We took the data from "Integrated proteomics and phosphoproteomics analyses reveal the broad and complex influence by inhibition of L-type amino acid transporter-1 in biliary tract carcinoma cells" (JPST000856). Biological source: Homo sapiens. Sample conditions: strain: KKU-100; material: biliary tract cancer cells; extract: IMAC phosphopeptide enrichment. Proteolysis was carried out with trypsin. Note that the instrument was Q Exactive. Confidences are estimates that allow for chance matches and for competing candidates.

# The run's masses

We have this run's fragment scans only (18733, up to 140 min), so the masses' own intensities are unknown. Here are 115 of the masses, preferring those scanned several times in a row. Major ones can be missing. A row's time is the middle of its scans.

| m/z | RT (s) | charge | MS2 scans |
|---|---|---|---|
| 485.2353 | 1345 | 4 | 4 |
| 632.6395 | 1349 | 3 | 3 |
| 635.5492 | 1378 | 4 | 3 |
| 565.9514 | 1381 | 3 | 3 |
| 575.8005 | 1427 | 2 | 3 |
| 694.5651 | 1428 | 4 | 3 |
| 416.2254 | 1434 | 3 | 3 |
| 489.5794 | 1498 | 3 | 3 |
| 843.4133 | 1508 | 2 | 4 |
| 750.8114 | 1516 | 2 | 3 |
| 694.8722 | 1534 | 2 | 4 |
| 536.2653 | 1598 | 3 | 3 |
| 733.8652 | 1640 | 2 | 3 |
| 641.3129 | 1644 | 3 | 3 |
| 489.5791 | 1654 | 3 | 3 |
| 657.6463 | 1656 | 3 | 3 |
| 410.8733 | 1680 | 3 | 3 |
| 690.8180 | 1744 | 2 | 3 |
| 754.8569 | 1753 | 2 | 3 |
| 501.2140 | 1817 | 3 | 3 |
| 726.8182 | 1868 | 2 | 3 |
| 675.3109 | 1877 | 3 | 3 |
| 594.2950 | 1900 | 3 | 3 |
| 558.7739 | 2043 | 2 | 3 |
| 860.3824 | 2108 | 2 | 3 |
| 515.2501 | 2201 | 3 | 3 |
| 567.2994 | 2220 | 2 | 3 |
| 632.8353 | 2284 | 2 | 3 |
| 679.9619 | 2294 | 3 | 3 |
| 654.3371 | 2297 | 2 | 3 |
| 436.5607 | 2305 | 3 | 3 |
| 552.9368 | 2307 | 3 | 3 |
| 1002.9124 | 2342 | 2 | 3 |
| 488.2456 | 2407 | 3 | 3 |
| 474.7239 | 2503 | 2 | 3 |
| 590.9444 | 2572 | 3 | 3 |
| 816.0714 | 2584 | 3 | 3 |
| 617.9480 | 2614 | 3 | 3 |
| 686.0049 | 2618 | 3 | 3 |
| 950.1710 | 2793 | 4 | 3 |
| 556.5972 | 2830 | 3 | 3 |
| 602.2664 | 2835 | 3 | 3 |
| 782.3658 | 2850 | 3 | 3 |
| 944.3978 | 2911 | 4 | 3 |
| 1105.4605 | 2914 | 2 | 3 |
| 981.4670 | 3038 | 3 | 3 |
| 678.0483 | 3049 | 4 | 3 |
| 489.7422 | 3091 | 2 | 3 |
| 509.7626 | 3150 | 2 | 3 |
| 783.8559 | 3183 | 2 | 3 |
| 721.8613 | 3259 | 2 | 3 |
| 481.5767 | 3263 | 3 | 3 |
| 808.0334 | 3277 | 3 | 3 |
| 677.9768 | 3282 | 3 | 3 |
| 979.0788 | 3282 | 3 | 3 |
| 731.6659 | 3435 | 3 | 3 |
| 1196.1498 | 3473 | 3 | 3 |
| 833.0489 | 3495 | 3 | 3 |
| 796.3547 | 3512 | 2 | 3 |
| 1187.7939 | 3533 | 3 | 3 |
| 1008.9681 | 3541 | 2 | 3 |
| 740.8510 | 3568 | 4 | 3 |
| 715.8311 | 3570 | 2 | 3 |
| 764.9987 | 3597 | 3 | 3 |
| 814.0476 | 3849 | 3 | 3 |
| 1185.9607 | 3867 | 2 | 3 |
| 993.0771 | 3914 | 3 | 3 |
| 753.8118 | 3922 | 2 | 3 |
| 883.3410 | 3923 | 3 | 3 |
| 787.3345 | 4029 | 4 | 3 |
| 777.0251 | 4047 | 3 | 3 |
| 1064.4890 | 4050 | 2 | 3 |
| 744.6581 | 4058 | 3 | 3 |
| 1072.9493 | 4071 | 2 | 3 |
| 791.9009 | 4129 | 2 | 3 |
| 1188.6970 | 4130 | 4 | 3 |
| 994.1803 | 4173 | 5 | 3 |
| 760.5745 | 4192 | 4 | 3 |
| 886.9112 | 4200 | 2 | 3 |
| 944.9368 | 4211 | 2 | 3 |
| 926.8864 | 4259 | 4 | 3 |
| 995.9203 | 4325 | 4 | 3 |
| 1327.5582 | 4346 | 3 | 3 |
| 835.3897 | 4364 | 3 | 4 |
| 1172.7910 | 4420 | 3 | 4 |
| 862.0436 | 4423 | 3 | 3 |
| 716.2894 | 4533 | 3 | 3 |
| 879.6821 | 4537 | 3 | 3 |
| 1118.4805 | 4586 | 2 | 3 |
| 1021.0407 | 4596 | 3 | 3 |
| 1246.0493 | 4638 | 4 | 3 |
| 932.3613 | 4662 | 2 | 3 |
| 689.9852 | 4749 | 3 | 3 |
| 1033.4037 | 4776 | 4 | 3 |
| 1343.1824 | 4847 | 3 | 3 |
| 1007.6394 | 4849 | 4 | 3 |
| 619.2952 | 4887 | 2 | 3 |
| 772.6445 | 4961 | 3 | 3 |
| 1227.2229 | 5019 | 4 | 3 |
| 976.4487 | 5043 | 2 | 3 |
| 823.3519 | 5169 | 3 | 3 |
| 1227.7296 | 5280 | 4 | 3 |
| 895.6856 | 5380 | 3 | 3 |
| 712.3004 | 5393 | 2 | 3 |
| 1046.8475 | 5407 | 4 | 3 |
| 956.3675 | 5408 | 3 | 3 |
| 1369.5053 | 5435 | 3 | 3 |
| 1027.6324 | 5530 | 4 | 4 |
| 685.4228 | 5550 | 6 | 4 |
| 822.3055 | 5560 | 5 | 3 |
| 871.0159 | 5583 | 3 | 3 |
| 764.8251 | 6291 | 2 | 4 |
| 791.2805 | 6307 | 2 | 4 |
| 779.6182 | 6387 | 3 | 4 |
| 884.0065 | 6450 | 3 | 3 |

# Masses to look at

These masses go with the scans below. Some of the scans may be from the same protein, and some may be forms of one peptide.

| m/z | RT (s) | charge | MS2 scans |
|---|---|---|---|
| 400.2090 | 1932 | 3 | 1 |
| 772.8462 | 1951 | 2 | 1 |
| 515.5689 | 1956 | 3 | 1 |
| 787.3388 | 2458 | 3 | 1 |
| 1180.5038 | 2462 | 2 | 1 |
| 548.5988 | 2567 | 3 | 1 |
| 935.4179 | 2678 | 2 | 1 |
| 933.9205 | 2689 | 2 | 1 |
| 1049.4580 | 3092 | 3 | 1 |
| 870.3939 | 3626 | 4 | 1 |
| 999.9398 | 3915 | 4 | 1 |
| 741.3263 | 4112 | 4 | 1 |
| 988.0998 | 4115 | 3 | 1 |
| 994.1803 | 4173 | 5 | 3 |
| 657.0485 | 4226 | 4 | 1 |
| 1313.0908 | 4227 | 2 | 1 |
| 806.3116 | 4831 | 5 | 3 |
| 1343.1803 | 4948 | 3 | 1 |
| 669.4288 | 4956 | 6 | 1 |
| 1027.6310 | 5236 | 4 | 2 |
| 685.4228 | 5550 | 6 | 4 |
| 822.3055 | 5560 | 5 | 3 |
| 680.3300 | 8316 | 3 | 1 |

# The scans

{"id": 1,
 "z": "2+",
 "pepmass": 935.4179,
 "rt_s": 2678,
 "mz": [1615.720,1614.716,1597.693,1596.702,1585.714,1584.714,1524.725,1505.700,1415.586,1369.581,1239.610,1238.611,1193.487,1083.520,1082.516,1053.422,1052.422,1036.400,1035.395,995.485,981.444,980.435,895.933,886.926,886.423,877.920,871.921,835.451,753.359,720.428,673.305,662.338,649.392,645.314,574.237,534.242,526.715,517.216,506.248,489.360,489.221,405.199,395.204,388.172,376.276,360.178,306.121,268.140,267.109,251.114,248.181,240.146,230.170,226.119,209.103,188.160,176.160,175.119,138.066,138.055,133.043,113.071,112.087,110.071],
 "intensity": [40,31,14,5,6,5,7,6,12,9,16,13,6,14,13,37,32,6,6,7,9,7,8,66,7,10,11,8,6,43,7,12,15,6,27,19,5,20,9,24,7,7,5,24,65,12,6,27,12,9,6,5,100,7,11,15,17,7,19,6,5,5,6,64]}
Proposed peptide: [Acetyl]-S[Phospho]RHEGVSC[Carbamidomethyl]DAC[Carbamidomethyl]LK[TMT6plex], almost certain, 99%
From: E3 ubiquitin-protein ligase KCMF1 (KCMF1, Q9P0J7)
Ion assignments:
110.071	H immonium
112.087	R-NH3 immonium
133.043	C(cam) immonium
230.170	cleaved tag
268.140	b2-H3PO4
376.276	y1
405.199	b3-H3PO4
489.360	y2
526.715	b9-H3PO4 2+
534.242	b4-H3PO4
649.392	y3
720.428	y4
835.451	y5
886.423	precursor-H3PO4 2+
995.485	y6
1052.422	b9-H3PO4
1053.422	b9-H3PO4 isotope
1082.516	y7
1083.520	y7 isotope
1238.611	y9
1239.610	y9 isotope

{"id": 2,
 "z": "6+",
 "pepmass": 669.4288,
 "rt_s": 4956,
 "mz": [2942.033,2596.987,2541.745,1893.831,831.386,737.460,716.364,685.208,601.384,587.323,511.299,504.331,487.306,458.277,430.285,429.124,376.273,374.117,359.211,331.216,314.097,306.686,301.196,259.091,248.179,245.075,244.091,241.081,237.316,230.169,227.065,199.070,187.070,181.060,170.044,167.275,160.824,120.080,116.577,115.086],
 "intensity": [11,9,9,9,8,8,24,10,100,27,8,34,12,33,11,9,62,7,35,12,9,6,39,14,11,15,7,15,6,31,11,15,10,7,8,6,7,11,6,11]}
Proposed peptide: [TMT6plex]-EVEEDS[Phospho]EDEEMS[Phospho]EDEEDDS[Phospho]SGEEVVIPQK[TMT6plex], less likely, 30%; or [TMT6plex]-EVEEDS[Phospho]EDEEMS[Phospho]EDEEDDSS[Phospho]GEEVVIPQK[TMT6plex], less likely, 25%; or [TMT6plex]-EVEEDS[Phospho]EDEEMSEDEEDDS[Phospho]S[Phospho]GEEVVIPQK[TMT6plex], less likely, 25%
Same sequence; the site is what is uncertain.
From: Nucleolin (NCL, P19338)
Ion assignments under the best match:
187.070	int GE
227.065	int ED-H2O
230.169	cleaved tag
241.081	int EE-H2O
245.075	int ED
259.091	int EE
301.196	y3 2+
331.216	a1
359.211	b1
374.117	int EED
376.273	y1
430.285	a2
458.277	b2
487.306	y2-NH3
504.331	y2
587.323	b3
601.384	y3
716.364	b4
831.386	b5

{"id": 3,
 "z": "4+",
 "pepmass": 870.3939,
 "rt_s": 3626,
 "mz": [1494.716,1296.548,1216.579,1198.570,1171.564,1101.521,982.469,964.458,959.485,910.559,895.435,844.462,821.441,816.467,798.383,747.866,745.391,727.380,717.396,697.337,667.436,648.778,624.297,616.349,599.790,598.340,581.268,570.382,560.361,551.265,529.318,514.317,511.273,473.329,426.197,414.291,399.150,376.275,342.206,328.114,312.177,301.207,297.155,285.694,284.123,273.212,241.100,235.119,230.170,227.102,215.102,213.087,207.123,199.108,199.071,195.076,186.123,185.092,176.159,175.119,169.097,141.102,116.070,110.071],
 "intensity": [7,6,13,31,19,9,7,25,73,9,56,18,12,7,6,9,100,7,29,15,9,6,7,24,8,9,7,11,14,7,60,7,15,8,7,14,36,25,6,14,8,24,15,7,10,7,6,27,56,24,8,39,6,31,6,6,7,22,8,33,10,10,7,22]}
Proposed peptide: [TMT6plex]-ALDSEVDPDPEGDLGM[Oxidation]PAQPHS[Phospho]PTGEAQHR, almost certain, 99%
From: Isoform 2 of Single Ig IL-1-related receptor (SIGIRR, Q6IA17-2)
Ion assignments:
110.071	H immonium
141.102	int PA-CO
169.097	int PA
175.119	y1
185.092	int DP-CO
199.108	int PT
207.123	int PH-CO
213.087	int DP
215.102	int VD
227.102	int PE
230.170	cleaved tag
235.119	int PH
273.212	a1
284.123	int PEG
297.155	int PAQ
301.207	b1
312.177	y2
328.114	int DPD
399.150	int DPEG
414.291	b2
511.273	y4
529.318	b3
551.265	y10-H3PO4 2+
598.340	b4-H2O
599.790	y11-H3PO4 2+
616.349	b4
648.778	y11 2+
697.337	y6
717.396	a5
727.380	b5-H2O
745.391	b5
747.866	y14-H3PO4 2+
798.383	y7
816.467	a6
844.462	b6
895.435	y8
959.485	b7
964.458	y9-H3PO4
1101.521	y10-H3PO4
1171.564	b9
1198.570	y11-H3PO4
1296.548	y11
1494.716	y14-H3PO4

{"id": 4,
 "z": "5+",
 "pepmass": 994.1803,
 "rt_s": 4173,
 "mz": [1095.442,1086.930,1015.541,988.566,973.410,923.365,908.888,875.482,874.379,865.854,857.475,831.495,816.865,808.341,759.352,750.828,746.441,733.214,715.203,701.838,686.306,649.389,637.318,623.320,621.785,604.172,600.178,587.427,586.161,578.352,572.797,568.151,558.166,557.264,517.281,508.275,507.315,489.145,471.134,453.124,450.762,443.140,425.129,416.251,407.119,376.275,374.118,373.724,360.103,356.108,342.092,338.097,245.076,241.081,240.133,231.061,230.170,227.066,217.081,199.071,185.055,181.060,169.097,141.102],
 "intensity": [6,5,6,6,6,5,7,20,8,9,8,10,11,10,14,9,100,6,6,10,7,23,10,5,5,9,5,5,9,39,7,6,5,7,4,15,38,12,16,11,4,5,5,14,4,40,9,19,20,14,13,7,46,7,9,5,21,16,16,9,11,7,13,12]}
Proposed peptide: [TMT6plex]-K[TMT6plex]EDS[Phospho]DEEEDDDS[Phospho]EEDEEDDEDEDEDEDEIEPAAMK[TMT6plex], almost certain, 99%
From: Nucleolin (NCL, P19338)
Ion assignments:
141.102	int PA-CO
169.097	int PA
217.081	int ED-CO
227.066	int ED-H2O
230.170	cleaved tag
231.061	int DD
240.133	int PAA
245.076	int ED
342.092	int EDD-H2O
356.108	int DEE-H2O
360.103	int EDD
373.724	y5 2+
374.118	int DEE
376.275	y1
416.251	b3 2+
450.762	b4-H3PO4 2+
489.145	int EEDD
507.315	y2
508.275	b5-H3PO4 2+
557.264	b5 2+
572.797	b6-H3PO4 2+
578.352	y3
587.427	b1
621.785	b6 2+
637.318	b7-H3PO4 2+
649.389	y4
686.306	b7 2+
701.838	b8-H3PO4 2+
746.441	y5
750.828	b8 2+
759.352	b9-H3PO4 2+
808.341	b9 2+
816.865	b10-H3PO4 2+
831.495	b3
857.475	y6-H2O
865.854	b10 2+
874.379	b11-H3PO4 2+
875.482	y6
923.365	b11 2+
988.566	y7
1015.541	b5-H3PO4

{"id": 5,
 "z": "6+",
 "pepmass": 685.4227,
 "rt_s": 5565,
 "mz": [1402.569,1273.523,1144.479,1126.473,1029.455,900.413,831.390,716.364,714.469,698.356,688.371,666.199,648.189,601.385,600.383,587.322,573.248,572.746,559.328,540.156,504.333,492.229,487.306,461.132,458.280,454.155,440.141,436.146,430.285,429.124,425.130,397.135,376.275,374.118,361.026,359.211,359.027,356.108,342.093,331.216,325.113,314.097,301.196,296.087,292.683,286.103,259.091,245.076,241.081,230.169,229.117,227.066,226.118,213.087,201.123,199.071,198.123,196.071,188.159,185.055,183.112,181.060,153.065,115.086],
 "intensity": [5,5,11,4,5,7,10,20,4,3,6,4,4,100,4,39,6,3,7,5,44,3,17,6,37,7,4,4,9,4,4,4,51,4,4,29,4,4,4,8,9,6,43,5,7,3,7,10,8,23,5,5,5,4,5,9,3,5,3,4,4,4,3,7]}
Proposed peptide: [TMT6plex]-EVEEDS[Phospho]EDEEM[Oxidation]S[Phospho]EDEEDDS[Phospho]S[Phospho]GEEVVIPQK[TMT6plex], almost certain, 98%
From: Nucleolin (NCL, P19338)
Ion assignments:
198.123	int PQ-CO
201.123	int VE-CO
226.118	int PQ
227.066	int ED-H2O
229.117	int VE
230.169	cleaved tag
241.081	int EE-H2O
245.076	int ED
259.091	int EE
292.683	y3-NH3 2+
301.196	y3 2+
331.216	a1
356.108	int EED-H2O
359.211	b1
374.118	int EED
376.275	y1
430.285	a2
458.280	b2
487.306	y2-NH3
504.333	y2
559.328	a3
587.322	b3
601.385	y3
688.371	a4
698.356	b4-H2O
714.469	y4
716.364	b4
831.390	b5
900.413	b6-H3PO4
1029.455	b7-H3PO4
1144.479	b8-H3PO4
1273.523	b9-H3PO4
1402.569	b10-H3PO4

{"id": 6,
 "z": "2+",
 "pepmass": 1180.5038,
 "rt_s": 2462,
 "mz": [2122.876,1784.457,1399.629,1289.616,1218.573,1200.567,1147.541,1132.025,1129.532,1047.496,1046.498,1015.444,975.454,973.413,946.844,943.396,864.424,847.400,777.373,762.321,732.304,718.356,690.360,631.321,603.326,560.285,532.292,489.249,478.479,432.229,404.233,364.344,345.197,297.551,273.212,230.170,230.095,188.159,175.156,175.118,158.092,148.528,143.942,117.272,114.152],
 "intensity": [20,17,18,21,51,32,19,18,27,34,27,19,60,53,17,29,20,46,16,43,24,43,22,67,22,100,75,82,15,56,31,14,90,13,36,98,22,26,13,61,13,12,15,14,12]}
Proposed peptide: [TMT6plex]-DSGAASEQATAAPNPC[Carbamidomethyl]SSSS[Phospho]R, about even, 40%; or [TMT6plex]-DSGAASEQATAAPNPC[Carbamidomethyl]S[Phospho]SSSR, less likely, 20%; or [TMT6plex]-DSGAASEQATAAPNPC[Carbamidomethyl]SS[Phospho]SSR, less likely, 20%; or [TMT6plex]-DSGAASEQATAAPNPC[Carbamidomethyl]SSS[Phospho]SR, less likely, 15%
Same sequence; the site is what is uncertain.
From: Lipase maturation factor 2 (LMF2, Q9BU23)
Ion assignments under the best match:
158.092	y1-NH3
175.118	y1
230.170	cleaved tag
345.197	b1
404.233	a2
432.229	b2
489.249	b3
532.292	a4
560.285	b4
603.326	a5
631.321	b5
690.360	a6
718.356	b6
762.321	y7-H3PO4
847.400	b7
973.413	y9-H3PO4
975.454	b8
1046.498	b9
1047.496	b9 isotope
1129.532	b10-H2O
1147.541	b10
1200.567	b11-H2O
1218.573	b11
1289.616	b12

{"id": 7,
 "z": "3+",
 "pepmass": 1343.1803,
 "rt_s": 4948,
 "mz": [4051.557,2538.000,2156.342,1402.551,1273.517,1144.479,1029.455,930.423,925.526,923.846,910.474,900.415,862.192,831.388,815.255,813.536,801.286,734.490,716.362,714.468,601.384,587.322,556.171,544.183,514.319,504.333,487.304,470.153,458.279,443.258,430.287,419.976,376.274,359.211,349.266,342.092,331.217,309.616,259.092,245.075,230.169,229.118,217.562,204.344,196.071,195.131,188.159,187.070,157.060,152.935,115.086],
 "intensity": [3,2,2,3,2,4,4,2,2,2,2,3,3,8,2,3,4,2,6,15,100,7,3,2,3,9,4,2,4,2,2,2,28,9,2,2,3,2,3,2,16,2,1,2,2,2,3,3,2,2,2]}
Proposed peptide: [TMT6plex]-EVEEDS[Phospho]EDEEM[Oxidation]SEDEEDDS[Phospho]S[Phospho]GEEVVIPQK[TMT6plex], less likely, 35%; or [TMT6plex]-EVEEDS[Phospho]EDEEM[Oxidation]S[Phospho]EDEEDDSS[Phospho]GEEVVIPQK[TMT6plex], less likely, 30%; or [TMT6plex]-EVEEDS[Phospho]EDEEM[Oxidation]S[Phospho]EDEEDDS[Phospho]SGEEVVIPQK[TMT6plex], less likely, 30%
Same sequence; the site is what is uncertain.
From: Nucleolin (NCL, P19338)
Ion assignments under the best match:
187.070	int GE
229.118	int VE
230.169	cleaved tag
245.075	int ED
259.092	int EE
331.217	a1
359.211	b1
376.274	y1
430.287	a2
458.279	b2
487.304	y2-NH3
504.333	y2
587.322	b3
601.384	y3
714.468	y4
716.362	b4
813.536	y5
831.388	b5
900.415	b6-H3PO4
1029.455	b7-H3PO4
1144.479	b8-H3PO4
1273.517	b9-H3PO4
1402.551	b10-H3PO4

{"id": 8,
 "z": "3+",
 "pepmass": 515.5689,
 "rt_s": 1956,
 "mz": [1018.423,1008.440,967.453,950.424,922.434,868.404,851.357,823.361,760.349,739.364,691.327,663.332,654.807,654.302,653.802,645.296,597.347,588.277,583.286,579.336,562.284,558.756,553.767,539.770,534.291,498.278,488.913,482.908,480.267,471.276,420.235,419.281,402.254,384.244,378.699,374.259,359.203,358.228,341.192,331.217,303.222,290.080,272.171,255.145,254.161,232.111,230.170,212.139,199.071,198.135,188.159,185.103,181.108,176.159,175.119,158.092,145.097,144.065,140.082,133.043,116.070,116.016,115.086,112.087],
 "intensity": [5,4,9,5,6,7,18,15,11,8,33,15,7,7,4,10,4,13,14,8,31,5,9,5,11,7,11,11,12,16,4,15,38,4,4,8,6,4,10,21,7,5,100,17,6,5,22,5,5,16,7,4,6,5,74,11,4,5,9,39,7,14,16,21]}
Proposed peptide: [TMT6plex]-TAC[Carbamidomethyl]EC[Carbamidomethyl]VRS[Phospho]PR, almost certain, 99%
From: BLOC-2 complex member HPS5 (HPS5, Q9UPZ3)
Ion assignments:
112.087	R-NH3 immonium
133.043	C(cam) immonium
158.092	y1-NH3
175.119	y1
230.170	cleaved tag
254.161	y2-H2O
255.145	y2-NH3
272.171	y2
290.080	int C[Carbamidomethyl]E
303.222	a1
331.217	b1
341.192	y3-H3PO4
374.259	a2
378.699	y6-H3PO4 2+
384.244	b2-H2O
402.254	b2
482.908	precursor-H3PO4 3+
534.291	a3
553.767	b7 2+
558.756	y9-H3PO4 2+
562.284	b3
588.277	b8-H3PO4 2+
663.332	a4
691.327	b4
823.361	a5
851.357	b5
922.434	a6
950.424	b6

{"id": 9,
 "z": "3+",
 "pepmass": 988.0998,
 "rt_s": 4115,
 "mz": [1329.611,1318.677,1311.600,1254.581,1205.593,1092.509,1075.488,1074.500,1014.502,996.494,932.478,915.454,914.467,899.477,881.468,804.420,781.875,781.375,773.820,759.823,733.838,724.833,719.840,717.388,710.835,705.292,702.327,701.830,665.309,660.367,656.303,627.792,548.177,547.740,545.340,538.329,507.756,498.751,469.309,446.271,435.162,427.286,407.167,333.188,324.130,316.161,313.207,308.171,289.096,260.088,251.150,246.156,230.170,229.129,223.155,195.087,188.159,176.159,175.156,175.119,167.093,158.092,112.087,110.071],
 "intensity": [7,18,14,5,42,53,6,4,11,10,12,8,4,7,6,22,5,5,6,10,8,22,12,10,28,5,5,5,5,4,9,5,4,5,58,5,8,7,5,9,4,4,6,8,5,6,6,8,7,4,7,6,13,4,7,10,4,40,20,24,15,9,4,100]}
Proposed peptide: [TMT6plex]-T[Phospho]RS[Phospho]VEDDEEGHLIC[Carbamidomethyl]QSGDVLSAR, almost certain, 99%
From: Dual specificity protein kinase CLK1 (CLK1, P49759)
Ion assignments:
110.071	H immonium
112.087	R-NH3 immonium
158.092	y1-NH3
167.093	int GH-CO
175.119	y1
195.087	int GH
223.155	int HL-CO
229.129	y2-NH3
230.170	cleaved tag
246.156	y2
251.150	int HL
260.088	int SGD
289.096	int C[Carbamidomethyl]Q
308.171	int GHL
316.161	y3-NH3
324.130	int EGH
333.188	y3
446.271	y4
469.309	b2-H3PO4
545.340	y5
547.740	b7-H3PO4 2+
660.367	y6
705.292	b10-H3PO4 2+
717.388	y7
773.820	b11-H3PO4 2+
804.420	y8
914.467	y9-H2O
915.454	y9-NH3
932.478	y9
1074.500	y10-H2O
1075.488	y10-NH3
1092.509	y10
1205.593	y11
1318.677	y12

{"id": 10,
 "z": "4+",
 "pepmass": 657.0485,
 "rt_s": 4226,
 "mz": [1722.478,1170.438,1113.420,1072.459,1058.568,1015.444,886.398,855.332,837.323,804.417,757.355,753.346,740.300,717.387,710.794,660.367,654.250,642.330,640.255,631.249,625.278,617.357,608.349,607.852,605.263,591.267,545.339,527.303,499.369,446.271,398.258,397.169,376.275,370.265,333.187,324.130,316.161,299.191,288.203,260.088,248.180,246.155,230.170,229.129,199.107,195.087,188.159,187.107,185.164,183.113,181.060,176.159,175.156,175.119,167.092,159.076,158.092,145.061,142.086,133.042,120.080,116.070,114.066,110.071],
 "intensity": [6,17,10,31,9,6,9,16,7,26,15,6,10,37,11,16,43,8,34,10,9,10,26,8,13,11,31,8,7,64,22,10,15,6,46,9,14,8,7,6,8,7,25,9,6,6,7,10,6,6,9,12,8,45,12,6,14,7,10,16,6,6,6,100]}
Compared with scan 9, this peptide measures about 337.11 Da lighter. Recurring here: scan 9's y1, y2, y3, y4, y5, y6, y7 and y8.
Proposed peptide: [TMT6plex]-S[Phospho]VEDDEEGHLIC[Carbamidomethyl]QSGDVLSAR, almost certain, 99%
From: Dual specificity protein kinase CLK1 (CLK1, P49759)
Ion assignments:
110.071	H immonium
133.042	C(cam) immonium
145.061	int SG
158.092	y1-NH3
159.076	int SA
167.092	int GH-CO
175.119	y1
195.087	int GH
229.129	y2-NH3
230.170	cleaved tag
246.155	y2
260.088	int SGD
316.161	y3-NH3
324.130	int EGH
333.187	y3
397.169	b1
398.258	b2-H3PO4
446.271	y4
527.303	b3-H3PO4
545.339	y5
605.263	b9-H3PO4 2+
625.278	b3
642.330	b4-H3PO4
654.250	b9 2+
660.367	y6
710.794	b10 2+
717.387	y7
740.300	b4
757.355	b5-H3PO4
804.417	y8
837.323	b5-H2O
855.332	b5
886.398	b6-H3PO4
1015.444	b7-H3PO4
1072.459	b8-H3PO4
1113.420	b7
1170.438	b8

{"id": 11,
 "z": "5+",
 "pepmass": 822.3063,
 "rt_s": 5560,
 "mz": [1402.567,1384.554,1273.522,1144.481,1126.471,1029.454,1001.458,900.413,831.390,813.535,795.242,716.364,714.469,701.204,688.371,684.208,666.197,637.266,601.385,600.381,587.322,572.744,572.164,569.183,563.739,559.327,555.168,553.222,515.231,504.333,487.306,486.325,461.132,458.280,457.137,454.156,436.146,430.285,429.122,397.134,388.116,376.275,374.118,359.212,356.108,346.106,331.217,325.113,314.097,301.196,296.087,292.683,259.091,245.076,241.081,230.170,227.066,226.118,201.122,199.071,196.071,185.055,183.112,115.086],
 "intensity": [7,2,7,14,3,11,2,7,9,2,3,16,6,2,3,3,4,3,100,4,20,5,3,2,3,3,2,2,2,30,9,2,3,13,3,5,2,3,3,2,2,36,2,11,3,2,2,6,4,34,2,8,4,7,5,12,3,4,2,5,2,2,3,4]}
The same neutral mass as scan 5, in a different charge state and at about the same time. The peaks in common include scan 5's b3, b4, b5, y1, y2, y3, y3 2+ and y4.
Proposed peptide: [TMT6plex]-EVEEDS[Phospho]EDEEM[Oxidation]S[Phospho]EDEEDDS[Phospho]S[Phospho]GEEVVIPQK[TMT6plex], almost certain, 98%
From: Nucleolin (NCL, P19338)
Ion assignments:
226.118	int PQ
227.066	int ED-H2O
230.170	cleaved tag
241.081	int EE-H2O
245.076	int ED
259.091	int EE
292.683	y3-NH3 2+
301.196	y3 2+
331.217	a1
356.108	int EED-H2O
359.212	b1
374.118	int EED
376.275	y1
430.285	a2
458.280	b2
486.325	y2-H2O
487.306	y2-NH3
504.333	y2
559.327	a3
587.322	b3
601.385	y3
688.371	a4
714.469	y4
716.364	b4
813.535	y5
831.390	b5
900.413	b6-H3PO4
1029.454	b7-H3PO4
1144.481	b8-H3PO4
1273.522	b9-H3PO4
1402.567	b10-H3PO4

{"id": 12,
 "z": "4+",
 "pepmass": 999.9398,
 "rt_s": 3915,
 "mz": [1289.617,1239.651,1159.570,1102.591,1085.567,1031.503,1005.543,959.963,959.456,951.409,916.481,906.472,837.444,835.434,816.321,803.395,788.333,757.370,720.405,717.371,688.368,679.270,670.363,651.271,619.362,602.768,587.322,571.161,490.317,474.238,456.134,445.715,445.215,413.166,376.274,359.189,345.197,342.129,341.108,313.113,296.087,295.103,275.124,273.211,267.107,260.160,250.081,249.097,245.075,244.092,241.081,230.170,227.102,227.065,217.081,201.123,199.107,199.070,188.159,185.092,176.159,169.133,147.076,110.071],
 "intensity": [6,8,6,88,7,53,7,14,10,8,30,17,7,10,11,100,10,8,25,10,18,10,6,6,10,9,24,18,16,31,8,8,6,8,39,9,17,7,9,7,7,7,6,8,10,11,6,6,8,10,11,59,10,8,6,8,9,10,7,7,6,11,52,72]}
Proposed peptide: [TMT6plex]-DELTDLDQS[Phospho]NVTEET[Phospho]PEGEEHHPVADTENK[TMT6plex], about even, 45%; or [TMT6plex]-DELTDLDQSNVT[Phospho]EET[Phospho]PEGEEHHPVADTENK[TMT6plex], less likely, 35%; or [TMT6plex]-DELTDLDQS[Phospho]NVT[Phospho]EETPEGEEHHPVADTENK[TMT6plex], less likely, 15%
Same sequence; the site is what is uncertain.
From: a variant or close relative of SERPINE1 mRNA-binding protein 1 (SERBP1, Q8NC51)
Ion assignments under the best match:
110.071	H immonium
199.070	int TD-H2O
199.107	int PE-CO
201.123	int VT
217.081	int TD
227.102	int PE
230.170	cleaved tag
244.092	int DQ
249.097	int EH-H2O
267.107	int EH
275.124	int HH
345.197	b1
376.274	y1
413.166	int PEGE
474.238	b2
490.317	y2
587.322	b3
619.362	y3
670.363	b4-H2O
679.270	int PEGEEH
688.368	b4
720.405	y4
803.395	b5
835.434	y5
906.472	y6
916.481	b6
959.456	y15 2+
959.963	y15 2+ isotope
1005.543	y7
1031.503	b7
1085.567	y8-NH3
1102.591	y8
1159.570	b8
1239.651	y9

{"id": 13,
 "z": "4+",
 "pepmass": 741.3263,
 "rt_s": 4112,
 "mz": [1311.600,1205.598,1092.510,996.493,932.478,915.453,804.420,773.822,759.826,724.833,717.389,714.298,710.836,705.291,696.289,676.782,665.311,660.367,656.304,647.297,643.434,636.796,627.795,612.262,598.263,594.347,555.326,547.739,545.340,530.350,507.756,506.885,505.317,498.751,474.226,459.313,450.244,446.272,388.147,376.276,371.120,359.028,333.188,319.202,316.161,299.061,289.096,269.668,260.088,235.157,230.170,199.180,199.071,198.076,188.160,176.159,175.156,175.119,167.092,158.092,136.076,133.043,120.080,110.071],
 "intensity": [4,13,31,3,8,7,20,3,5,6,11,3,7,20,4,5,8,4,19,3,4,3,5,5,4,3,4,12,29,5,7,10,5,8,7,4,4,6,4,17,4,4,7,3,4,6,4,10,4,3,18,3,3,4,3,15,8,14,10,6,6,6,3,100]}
The same neutral mass as scan 9, at another charge and at about the same time. The peaks in common include that scan's y4, y5, y6, y7, y8, y9, y10 and y11.
Proposed peptide: [TMT6plex]-T[Phospho]RS[Phospho]VEDDEEGHLIC[Carbamidomethyl]QSGDVLSAR, almost certain, 99%
From: Dual specificity protein kinase CLK1 (CLK1, P49759)
Ion assignments:
110.071	H immonium
133.043	C(cam) immonium
158.092	y1-NH3
175.119	y1
230.170	cleaved tag
235.157	b2-H3PO4 2+
260.088	int SGD
289.096	int C[Carbamidomethyl]Q
316.161	y3-NH3
333.188	y3
388.147	int QSGD
446.272	y4
545.340	y5
547.739	b7-H3PO4 2+
612.262	b8-H3PO4 2+
660.367	y6
676.782	b9-H3PO4 2+
705.291	b10-H3PO4 2+
717.389	y7
773.822	b11-H3PO4 2+
804.420	y8
915.453	y9-NH3
932.478	y9
1092.510	y10
1205.598	y11

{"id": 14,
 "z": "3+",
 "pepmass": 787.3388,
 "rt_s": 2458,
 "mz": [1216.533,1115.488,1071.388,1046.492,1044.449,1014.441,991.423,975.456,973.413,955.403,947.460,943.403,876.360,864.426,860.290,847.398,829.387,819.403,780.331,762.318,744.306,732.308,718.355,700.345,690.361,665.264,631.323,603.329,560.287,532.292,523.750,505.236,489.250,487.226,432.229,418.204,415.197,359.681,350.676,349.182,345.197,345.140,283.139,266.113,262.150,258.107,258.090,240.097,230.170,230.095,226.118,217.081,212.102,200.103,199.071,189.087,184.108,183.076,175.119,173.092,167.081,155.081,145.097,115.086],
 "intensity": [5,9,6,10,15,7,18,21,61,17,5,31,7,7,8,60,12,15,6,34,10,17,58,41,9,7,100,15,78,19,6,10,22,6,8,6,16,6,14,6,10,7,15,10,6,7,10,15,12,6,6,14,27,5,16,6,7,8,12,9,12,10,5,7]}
Proposed peptide: [TMT6plex]-DSGAASEQATAAPNPC[Carbamidomethyl]SS[Phospho]SSR, more likely than not, 80%; or [TMT6plex]-DSGAASEQATAAPNPC[Carbamidomethyl]S[Phospho]SSSR, less likely, 10%; or [TMT6plex]-DSGAASEQATAAPNPC[Carbamidomethyl]SSS[Phospho]SR, less likely, 5%
Same sequence; the site is what is uncertain.
From: Lipase maturation factor 2 (LMF2, Q9BU23)
Ion assignments under the best match:
145.097	int AT-CO
155.081	int AT-H2O
173.092	int AT
175.119	y1
184.108	int PN-CO
189.087	int SE-CO
199.071	int SE-H2O
200.103	int QA
212.102	int PN
217.081	int SE
230.095	int PC[Carbamidomethyl]-CO
230.170	cleaved tag
240.097	int EQ-H2O
258.090	int PC[Carbamidomethyl]
258.107	int EQ
262.150	y2
283.139	int APN
345.140	int SEQ
345.197	b1
349.182	y3
418.204	y4-H3PO4
432.229	b2
489.250	b3
505.236	y5-H3PO4
532.292	a4
560.287	b4
603.329	a5
631.323	b5
665.264	y6-H3PO4
690.361	a6
700.345	b6-H2O
718.355	b6
762.318	y7-H3PO4
819.403	a7
829.387	b7-H2O
847.398	b7
860.290	y7
876.360	y8-H3PO4
947.460	a8
973.413	y9-H3PO4
975.456	b8
1044.449	y10-H3PO4
1046.492	b9
1071.388	y9
1115.488	y11-H3PO4
1216.533	y12-H3PO4

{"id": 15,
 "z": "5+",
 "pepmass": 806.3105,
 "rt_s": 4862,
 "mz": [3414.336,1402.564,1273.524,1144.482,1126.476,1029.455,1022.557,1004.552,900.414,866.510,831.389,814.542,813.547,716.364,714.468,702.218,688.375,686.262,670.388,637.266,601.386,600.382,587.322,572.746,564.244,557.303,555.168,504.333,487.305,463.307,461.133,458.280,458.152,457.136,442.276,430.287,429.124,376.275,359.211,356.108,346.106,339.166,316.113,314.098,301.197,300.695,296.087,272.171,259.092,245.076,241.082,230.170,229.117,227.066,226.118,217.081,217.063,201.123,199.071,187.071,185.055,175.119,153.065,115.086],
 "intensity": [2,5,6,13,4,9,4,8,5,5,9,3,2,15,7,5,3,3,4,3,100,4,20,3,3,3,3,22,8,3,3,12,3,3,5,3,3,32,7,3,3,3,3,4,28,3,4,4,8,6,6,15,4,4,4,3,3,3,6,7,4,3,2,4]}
Proposed peptide: [TMT6plex]-EVEEDS[Phospho]EDEEM[Oxidation]S[Phospho]EDEEDDS[Phospho]SGEEVVIPQK[TMT6plex], less likely, 35%; or [TMT6plex]-EVEEDS[Phospho]EDEEM[Oxidation]S[Phospho]EDEEDDSS[Phospho]GEEVVIPQK[TMT6plex], less likely, 35%; or [TMT6plex]-EVEEDS[Phospho]EDEEM[Oxidation]SEDEEDDS[Phospho]S[Phospho]GEEVVIPQK[TMT6plex], less likely, 30%
Same sequence; the site is what is uncertain.
From: Nucleolin (NCL, P19338)
Ion assignments under the best match:
187.071	int GE
201.123	int VE-CO
217.081	int ED-CO
226.118	int PQ
227.066	int ED-H2O
229.117	int VE
230.170	cleaved tag
241.082	int EE-H2O
245.076	int ED
259.092	int EE
301.197	y3 2+
316.113	int GEE
359.211	b1
376.275	y1
430.287	a2
458.280	b2
487.305	y2-NH3
504.333	y2
587.322	b3
601.386	y3
714.468	y4
716.364	b4
831.389	b5
900.414	b6-H3PO4
1029.455	b7-H3PO4
1144.482	b8-H3PO4
1273.524	b9-H3PO4
1402.564	b10-H3PO4

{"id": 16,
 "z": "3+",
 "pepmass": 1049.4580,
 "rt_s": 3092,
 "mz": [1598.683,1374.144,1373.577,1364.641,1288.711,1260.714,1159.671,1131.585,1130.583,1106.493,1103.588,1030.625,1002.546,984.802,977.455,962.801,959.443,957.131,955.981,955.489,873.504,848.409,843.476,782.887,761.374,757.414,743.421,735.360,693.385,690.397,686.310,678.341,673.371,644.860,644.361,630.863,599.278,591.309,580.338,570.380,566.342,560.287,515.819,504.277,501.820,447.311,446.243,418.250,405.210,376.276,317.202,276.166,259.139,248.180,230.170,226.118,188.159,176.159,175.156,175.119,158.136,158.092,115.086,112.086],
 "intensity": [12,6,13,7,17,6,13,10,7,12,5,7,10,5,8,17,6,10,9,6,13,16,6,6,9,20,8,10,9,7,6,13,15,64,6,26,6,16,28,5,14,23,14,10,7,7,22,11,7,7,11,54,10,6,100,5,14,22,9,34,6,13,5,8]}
Proposed peptide: [TMT6plex]-SENLK[TMT6plex]EEPQSS[Phospho]EEES[Phospho]M[Oxidation]SSVETR, about even, 50%; or [TMT6plex]-SENLK[TMT6plex]EEPQS[Phospho]SEEES[Phospho]M[Oxidation]SSVETR, less likely, 35%; or [TMT6plex]-SENLK[TMT6plex]EEPQS[Phospho]S[Phospho]EEESM[Oxidation]SSVETR, less likely, 10%
Same sequence; the site is what is uncertain.
From: Chromodomain-helicase-DNA-binding protein 9 (CHD9, Q3L8U1)
Ion assignments under the best match:
112.086	R-NH3 immonium
158.092	y1-NH3
175.119	y1
226.118	int PQ
230.170	cleaved tag
259.139	y2-NH3
276.166	y2
317.202	b1
405.210	y3
418.250	a2
446.243	b2
504.277	y4
515.819	b5 2+
560.287	b3
580.338	b6 2+
591.309	y5
644.860	b7 2+
673.371	b4
678.341	y6
693.385	b8 2+
757.414	b9 2+
761.374	y7-CH4SO
1030.625	b5
1159.671	b6
1260.714	a7
1288.711	b7

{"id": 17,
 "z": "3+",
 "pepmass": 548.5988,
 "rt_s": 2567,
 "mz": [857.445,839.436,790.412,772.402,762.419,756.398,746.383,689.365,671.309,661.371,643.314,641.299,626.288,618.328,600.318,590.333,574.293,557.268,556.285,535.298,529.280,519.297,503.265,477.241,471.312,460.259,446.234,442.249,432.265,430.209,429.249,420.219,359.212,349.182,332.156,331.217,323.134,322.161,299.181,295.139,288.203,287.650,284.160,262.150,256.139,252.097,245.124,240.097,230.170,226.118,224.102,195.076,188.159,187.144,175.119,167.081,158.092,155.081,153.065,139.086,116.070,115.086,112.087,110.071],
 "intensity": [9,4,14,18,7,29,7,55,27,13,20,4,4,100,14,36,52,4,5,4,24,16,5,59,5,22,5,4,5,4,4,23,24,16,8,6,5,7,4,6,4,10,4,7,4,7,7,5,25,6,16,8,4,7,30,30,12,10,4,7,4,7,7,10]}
Proposed peptide: [TMT6plex]-ETSAATLS[Phospho]PGASSR, almost certain, 99%
From: Testis-expressed protein 264 (TEX264, Q9Y6I9)
Ion assignments:
112.087	R-NH3 immonium
155.081	int PG
158.092	y1-NH3
175.119	y1
226.118	int PGA
230.170	cleaved tag
245.124	y2-NH3
262.150	y2
287.650	y6 2+
322.161	y7-H3PO4 2+
331.217	a1
332.156	y3-NH3
349.182	y3
359.212	b1
420.219	y4
432.265	a2
442.249	b2-H2O
460.259	b2
477.241	y5
519.297	a3
529.280	b3-H2O
556.285	y6-H2O
557.268	y6-NH3
574.293	y6
590.333	a4
600.318	b4-H2O
618.328	b4
643.314	y7-H3PO4
661.371	a5
689.365	b5
756.398	y8-H3PO4
762.419	a6
772.402	b6-H2O
790.412	b6
857.445	y9-H3PO4

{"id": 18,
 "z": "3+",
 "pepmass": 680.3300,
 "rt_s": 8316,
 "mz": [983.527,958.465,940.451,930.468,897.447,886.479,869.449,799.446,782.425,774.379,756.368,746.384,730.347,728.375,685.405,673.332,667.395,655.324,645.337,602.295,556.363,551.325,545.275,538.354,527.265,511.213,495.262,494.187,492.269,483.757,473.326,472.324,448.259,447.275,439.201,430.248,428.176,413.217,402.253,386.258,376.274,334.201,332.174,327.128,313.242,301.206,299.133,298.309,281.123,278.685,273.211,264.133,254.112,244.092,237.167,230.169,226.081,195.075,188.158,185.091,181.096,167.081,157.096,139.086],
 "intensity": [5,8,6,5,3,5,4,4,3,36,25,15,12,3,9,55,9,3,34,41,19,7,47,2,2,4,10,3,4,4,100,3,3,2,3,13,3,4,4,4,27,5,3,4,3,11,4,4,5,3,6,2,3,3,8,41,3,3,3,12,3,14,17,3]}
Proposed peptide: [TMT6plex]-AEDGATPSPSNET[Phospho]PK[TMT6plex], almost certain, 99%
From: Myristoylated alanine-rich C-kinase substrate (MARCKS, P29966)
Ion assignments:
157.096	int PS-CO
167.081	int PS-H2O
185.091	int PS
226.081	int NE-H2O
230.169	cleaved tag
237.167	y2 2+
244.092	int NE
273.211	a1
278.685	y3-H3PO4 2+
281.123	int PSN-H2O
299.133	int PSN
301.206	b1
376.274	y1
402.253	a2
428.176	int PSNE
430.248	b2
473.326	y2
492.269	y7-H3PO4 2+
527.265	b3-H2O
545.275	b3
556.363	y3-H3PO4
602.295	b4
645.337	a5
655.324	b5-H2O
673.332	b5
685.405	y4-H3PO4
746.384	a6
756.368	b6-H2O
774.379	b6
799.446	y5-H3PO4
886.479	y6-H3PO4
930.468	a8
940.451	b8-H2O
958.465	b8
983.527	y7-H3PO4

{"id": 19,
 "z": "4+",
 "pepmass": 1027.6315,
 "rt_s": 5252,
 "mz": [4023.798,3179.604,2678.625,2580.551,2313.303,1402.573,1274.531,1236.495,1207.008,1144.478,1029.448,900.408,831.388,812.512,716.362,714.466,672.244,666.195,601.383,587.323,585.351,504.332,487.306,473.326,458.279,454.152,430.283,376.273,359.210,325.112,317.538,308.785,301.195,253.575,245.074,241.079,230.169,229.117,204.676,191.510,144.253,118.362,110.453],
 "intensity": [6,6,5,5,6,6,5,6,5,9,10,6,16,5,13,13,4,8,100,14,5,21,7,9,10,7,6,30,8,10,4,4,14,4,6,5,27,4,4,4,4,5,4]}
Same neutral mass as scan 11, in a different charge state, but 5 min earlier. Shared peaks include that scan's b3, b4, b5, y1, y2, y3, y3 2+ and y4.
Proposed peptide: [TMT6plex]-EVEEDS[Phospho]EDEEM[Oxidation]S[Phospho]EDEEDDS[Phospho]S[Phospho]GEEVVIPQK[TMT6plex], highly likely, 85%
From: Nucleolin (NCL, P19338)
Ion assignments:
229.117	int VE
230.169	cleaved tag
245.074	int ED
301.195	y3 2+
359.210	b1
376.273	y1
430.283	a2
458.279	b2
487.306	y2-NH3
504.332	y2
587.323	b3
601.383	y3
714.466	y4
716.362	b4
831.388	b5
900.408	b6-H3PO4
1029.448	b7-H3PO4
1144.478	b8-H3PO4

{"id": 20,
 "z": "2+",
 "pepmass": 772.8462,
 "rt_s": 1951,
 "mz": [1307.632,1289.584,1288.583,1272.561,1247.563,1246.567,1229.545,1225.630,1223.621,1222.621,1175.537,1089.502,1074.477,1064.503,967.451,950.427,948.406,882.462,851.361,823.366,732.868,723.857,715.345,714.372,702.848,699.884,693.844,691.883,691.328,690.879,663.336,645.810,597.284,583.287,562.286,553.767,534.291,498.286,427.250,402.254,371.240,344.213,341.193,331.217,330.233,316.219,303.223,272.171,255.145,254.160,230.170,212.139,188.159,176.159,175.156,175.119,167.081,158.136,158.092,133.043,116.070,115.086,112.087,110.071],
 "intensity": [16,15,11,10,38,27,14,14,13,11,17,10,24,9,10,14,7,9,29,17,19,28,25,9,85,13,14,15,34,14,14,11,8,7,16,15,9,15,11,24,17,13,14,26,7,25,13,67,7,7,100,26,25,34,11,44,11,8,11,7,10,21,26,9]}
Same neutral mass as scan 8, in a different charge state and at about the same time. The peaks in common include that scan's b2, b3, b4, b5, b6, b7 2+, y1 and y2.
Proposed peptide: [TMT6plex]-TAC[Carbamidomethyl]EC[Carbamidomethyl]VRS[Phospho]PR, almost certain, 99%
From: BLOC-2 complex member HPS5 (HPS5, Q9UPZ3)
Ion assignments:
112.087	R-NH3 immonium
133.043	C(cam) immonium
158.092	y1-NH3
175.119	y1
230.170	cleaved tag
254.160	y2-H2O
255.145	y2-NH3
272.171	y2
303.223	a1
331.217	b1
341.193	y3-H3PO4
402.254	b2
534.291	a3
553.767	b7 2+
562.286	b3
663.336	a4
691.328	b4
723.857	precursor-H3PO4 2+
823.366	a5
851.361	b5
950.427	b6
1089.502	b7-NH3

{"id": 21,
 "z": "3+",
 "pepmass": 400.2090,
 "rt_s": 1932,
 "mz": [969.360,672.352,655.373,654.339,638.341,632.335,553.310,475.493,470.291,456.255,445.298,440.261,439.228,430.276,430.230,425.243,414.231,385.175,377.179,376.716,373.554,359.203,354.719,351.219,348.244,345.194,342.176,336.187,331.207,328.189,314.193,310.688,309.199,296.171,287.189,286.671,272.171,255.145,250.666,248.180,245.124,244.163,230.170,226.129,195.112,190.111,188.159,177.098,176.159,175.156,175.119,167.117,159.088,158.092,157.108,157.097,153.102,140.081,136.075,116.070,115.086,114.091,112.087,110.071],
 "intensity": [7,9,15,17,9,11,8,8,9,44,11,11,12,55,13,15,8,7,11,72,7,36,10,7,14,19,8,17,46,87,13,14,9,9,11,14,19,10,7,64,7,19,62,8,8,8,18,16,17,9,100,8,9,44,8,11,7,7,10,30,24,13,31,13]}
Proposed peptide: [TMT6plex]-TRS[Phospho]DVGVR, highly likely, 90%; or [TMT6plex]-T[Phospho]RSDVGVR, less likely, 5%
Same sequence; the site is what is uncertain.
From: Ras association domain-containing protein 2 (RASSF2, P50749)
Ion assignments under the best match:
112.087	R-NH3 immonium
157.108	y1-H2O
158.092	y1-NH3
175.119	y1
230.170	cleaved tag
244.163	b2 2+
331.207	y3
336.187	b4-H3PO4 2+
385.175	b4 2+
414.231	b6-H3PO4 2+
430.276	y4
470.291	b2-NH3

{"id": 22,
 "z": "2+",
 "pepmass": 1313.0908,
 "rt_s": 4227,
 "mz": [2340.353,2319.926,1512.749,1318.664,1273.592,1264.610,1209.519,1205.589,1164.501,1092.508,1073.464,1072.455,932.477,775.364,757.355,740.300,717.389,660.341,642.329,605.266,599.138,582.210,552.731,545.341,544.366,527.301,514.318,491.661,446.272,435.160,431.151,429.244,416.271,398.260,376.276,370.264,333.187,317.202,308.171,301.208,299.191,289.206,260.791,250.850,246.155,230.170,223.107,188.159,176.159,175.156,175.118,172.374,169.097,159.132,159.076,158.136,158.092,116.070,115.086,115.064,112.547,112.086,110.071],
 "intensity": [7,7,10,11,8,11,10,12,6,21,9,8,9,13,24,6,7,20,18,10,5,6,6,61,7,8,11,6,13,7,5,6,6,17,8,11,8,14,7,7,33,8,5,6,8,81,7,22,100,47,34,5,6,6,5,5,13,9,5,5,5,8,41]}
The same neutral mass as scan 10, at another charge and at about the same time. Recurring here: that scan's b4, y1, y2, y3, y4, y5 and y7.
Proposed peptide: [TMT6plex]-S[Phospho]VEDDEEGHLIC[Carbamidomethyl]QSGDVLSAR, almost certain, 99%
From: Dual specificity protein kinase CLK1 (CLK1, P49759)
Ion assignments:
110.071	H immonium
112.086	R-NH3 immonium
158.092	y1-NH3
175.118	y1
230.170	cleaved tag
246.155	y2
308.171	int GHL
333.187	y3
398.260	b2-H3PO4
429.244	y4-NH3
446.272	y4
527.301	b3-H3PO4
545.341	y5
642.329	b4-H3PO4
717.389	y7
740.300	b4
757.355	b5-H3PO4
932.477	y9
1072.455	b8-H3PO4
1073.464	b8-H3PO4 isotope
1092.508	y10
1205.589	y11
1209.519	b9-H3PO4
1318.664	y12
1512.749	y14

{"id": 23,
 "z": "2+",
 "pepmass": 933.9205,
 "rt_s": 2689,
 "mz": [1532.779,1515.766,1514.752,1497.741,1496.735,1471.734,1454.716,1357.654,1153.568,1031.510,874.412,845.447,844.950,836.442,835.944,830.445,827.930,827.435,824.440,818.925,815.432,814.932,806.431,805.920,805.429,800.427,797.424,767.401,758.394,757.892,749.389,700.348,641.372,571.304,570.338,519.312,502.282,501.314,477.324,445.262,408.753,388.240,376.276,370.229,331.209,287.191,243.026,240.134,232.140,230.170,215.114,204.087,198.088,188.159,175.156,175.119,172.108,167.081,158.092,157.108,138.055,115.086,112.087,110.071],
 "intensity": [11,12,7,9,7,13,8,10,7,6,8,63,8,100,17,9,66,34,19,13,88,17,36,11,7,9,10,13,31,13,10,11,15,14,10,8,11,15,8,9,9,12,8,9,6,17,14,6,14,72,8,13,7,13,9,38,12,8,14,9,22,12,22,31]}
Proposed peptide: [TMT6plex]-GTGGS[Phospho]ESSRAS[Phospho]GLVGR, about even, 45%; or [TMT6plex]-GTGGSES[Phospho]SRAS[Phospho]GLVGR, less likely, 30%; or [TMT6plex]-GTGGSESS[Phospho]RAS[Phospho]GLVGR, less likely, 20%
Same sequence; the site is what is uncertain.
From: SUN domain-containing protein 2 (SUN2, Q9UH99)
Ion assignments under the best match:
112.087	R-NH3 immonium
157.108	y1-H2O
158.092	y1-NH3
175.119	y1
215.114	y2-NH3
230.170	cleaved tag
232.140	y2
287.191	b1
331.209	y3
370.229	b2-H2O
388.240	b2
445.262	b3
501.314	y5
502.282	b4
570.338	y6-H3PO4
571.304	b5-H3PO4
641.372	y7-H3PO4
700.348	b6-H3PO4
874.412	b8-H3PO4

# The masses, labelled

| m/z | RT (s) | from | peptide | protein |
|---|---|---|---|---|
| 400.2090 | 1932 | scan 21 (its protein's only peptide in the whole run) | [TMT6plex]-TRS[Phospho]DVGVR (site uncertain) | RASSF2 (rests on one peptide) |
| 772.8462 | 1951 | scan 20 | [TMT6plex]-TAC[Carbamidomethyl]EC[Carbamidomethyl]VRS[Phospho]PR | HPS5 |
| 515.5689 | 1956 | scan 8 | [TMT6plex]-TAC[Carbamidomethyl]EC[Carbamidomethyl]VRS[Phospho]PR | HPS5 |
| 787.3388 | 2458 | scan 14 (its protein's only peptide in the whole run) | [TMT6plex]-DSGAASEQATAAPNPC[Carbamidomethyl]SS[Phospho]SSR (site uncertain) | LMF2 (rests on one peptide) |
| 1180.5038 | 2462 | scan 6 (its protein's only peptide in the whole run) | [TMT6plex]-DSGAASEQATAAPNPC[Carbamidomethyl]SSSS[Phospho]R (site uncertain) | LMF2 (rests on one peptide) |
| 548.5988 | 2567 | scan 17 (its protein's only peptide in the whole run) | [TMT6plex]-ETSAATLS[Phospho]PGASSR | TEX264 (rests on one peptide) |
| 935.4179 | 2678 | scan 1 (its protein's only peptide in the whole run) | [Acetyl]-S[Phospho]RHEGVSC[Carbamidomethyl]DAC[Carbamidomethyl]LK[TMT6plex] | KCMF1 (rests on one peptide) |
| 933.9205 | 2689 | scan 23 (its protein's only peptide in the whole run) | [TMT6plex]-GTGGS[Phospho]ESSRAS[Phospho]GLVGR (site uncertain) | SUN2 (rests on one peptide) |
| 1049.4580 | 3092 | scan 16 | [TMT6plex]-SENLK[TMT6plex]EEPQSS[Phospho]EEES[Phospho]M[Oxidation]SSVETR (site uncertain) | CHD9 |
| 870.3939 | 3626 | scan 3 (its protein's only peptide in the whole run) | [TMT6plex]-ALDSEVDPDPEGDLGM[Oxidation]PAQPHS[Phospho]PTGEAQHR | SIGIRR (rests on one peptide) |
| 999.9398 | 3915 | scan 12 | [TMT6plex]-DELTDLDQS[Phospho]NVTEET[Phospho]PEGEEHHPVADTENK[TMT6plex] (site uncertain) | a variant or close relative of SERBP1 |
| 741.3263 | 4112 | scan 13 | [TMT6plex]-T[Phospho]RS[Phospho]VEDDEEGHLIC[Carbamidomethyl]QSGDVLSAR | CLK1 |
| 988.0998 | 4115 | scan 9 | [TMT6plex]-T[Phospho]RS[Phospho]VEDDEEGHLIC[Carbamidomethyl]QSGDVLSAR | CLK1 |
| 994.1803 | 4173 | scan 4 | [TMT6plex]-K[TMT6plex]EDS[Phospho]DEEEDDDS[Phospho]EEDEEDDEDEDEDEDEIEPAAMK[TMT6plex] | NCL |
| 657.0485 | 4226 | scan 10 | [TMT6plex]-S[Phospho]VEDDEEGHLIC[Carbamidomethyl]QSGDVLSAR | CLK1 |
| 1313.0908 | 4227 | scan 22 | [TMT6plex]-S[Phospho]VEDDEEGHLIC[Carbamidomethyl]QSGDVLSAR | CLK1 |
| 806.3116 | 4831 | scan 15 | [TMT6plex]-EVEEDS[Phospho]EDEEM[Oxidation]S[Phospho]EDEEDDS[Phospho]SGEEVVIPQK[TMT6plex] (site uncertain) | NCL |
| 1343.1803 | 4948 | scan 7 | [TMT6plex]-EVEEDS[Phospho]EDEEM[Oxidation]SEDEEDDS[Phospho]S[Phospho]GEEVVIPQK[TMT6plex] (site uncertain) | NCL |
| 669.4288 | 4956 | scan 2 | [TMT6plex]-EVEEDS[Phospho]EDEEMS[Phospho]EDEEDDS[Phospho]SGEEVVIPQK[TMT6plex] (site uncertain) | NCL |
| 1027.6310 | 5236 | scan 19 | [TMT6plex]-EVEEDS[Phospho]EDEEM[Oxidation]S[Phospho]EDEEDDS[Phospho]S[Phospho]GEEVVIPQK[TMT6plex] | NCL |
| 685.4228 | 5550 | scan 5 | [TMT6plex]-EVEEDS[Phospho]EDEEM[Oxidation]S[Phospho]EDEEDDS[Phospho]S[Phospho]GEEVVIPQK[TMT6plex] | NCL |
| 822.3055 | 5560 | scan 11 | [TMT6plex]-EVEEDS[Phospho]EDEEM[Oxidation]S[Phospho]EDEEDDS[Phospho]S[Phospho]GEEVVIPQK[TMT6plex] | NCL |
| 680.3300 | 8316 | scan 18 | [TMT6plex]-AEDGATPSPSNET[Phospho]PK[TMT6plex] | MARCKS |

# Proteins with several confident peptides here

- Scans 2, 4, 5, 7, 11, 15 and 19: 2 peptides of Nucleolin (NCL, P19338). These scans cover residues 23-51 and 142-176 of its 710 residues.
- Scans 9, 10, 13 and 22: 2 peptides of Dual specificity protein kinase CLK1 (CLK1, P49759). These scans cover residues 138-160 of its 484 residues.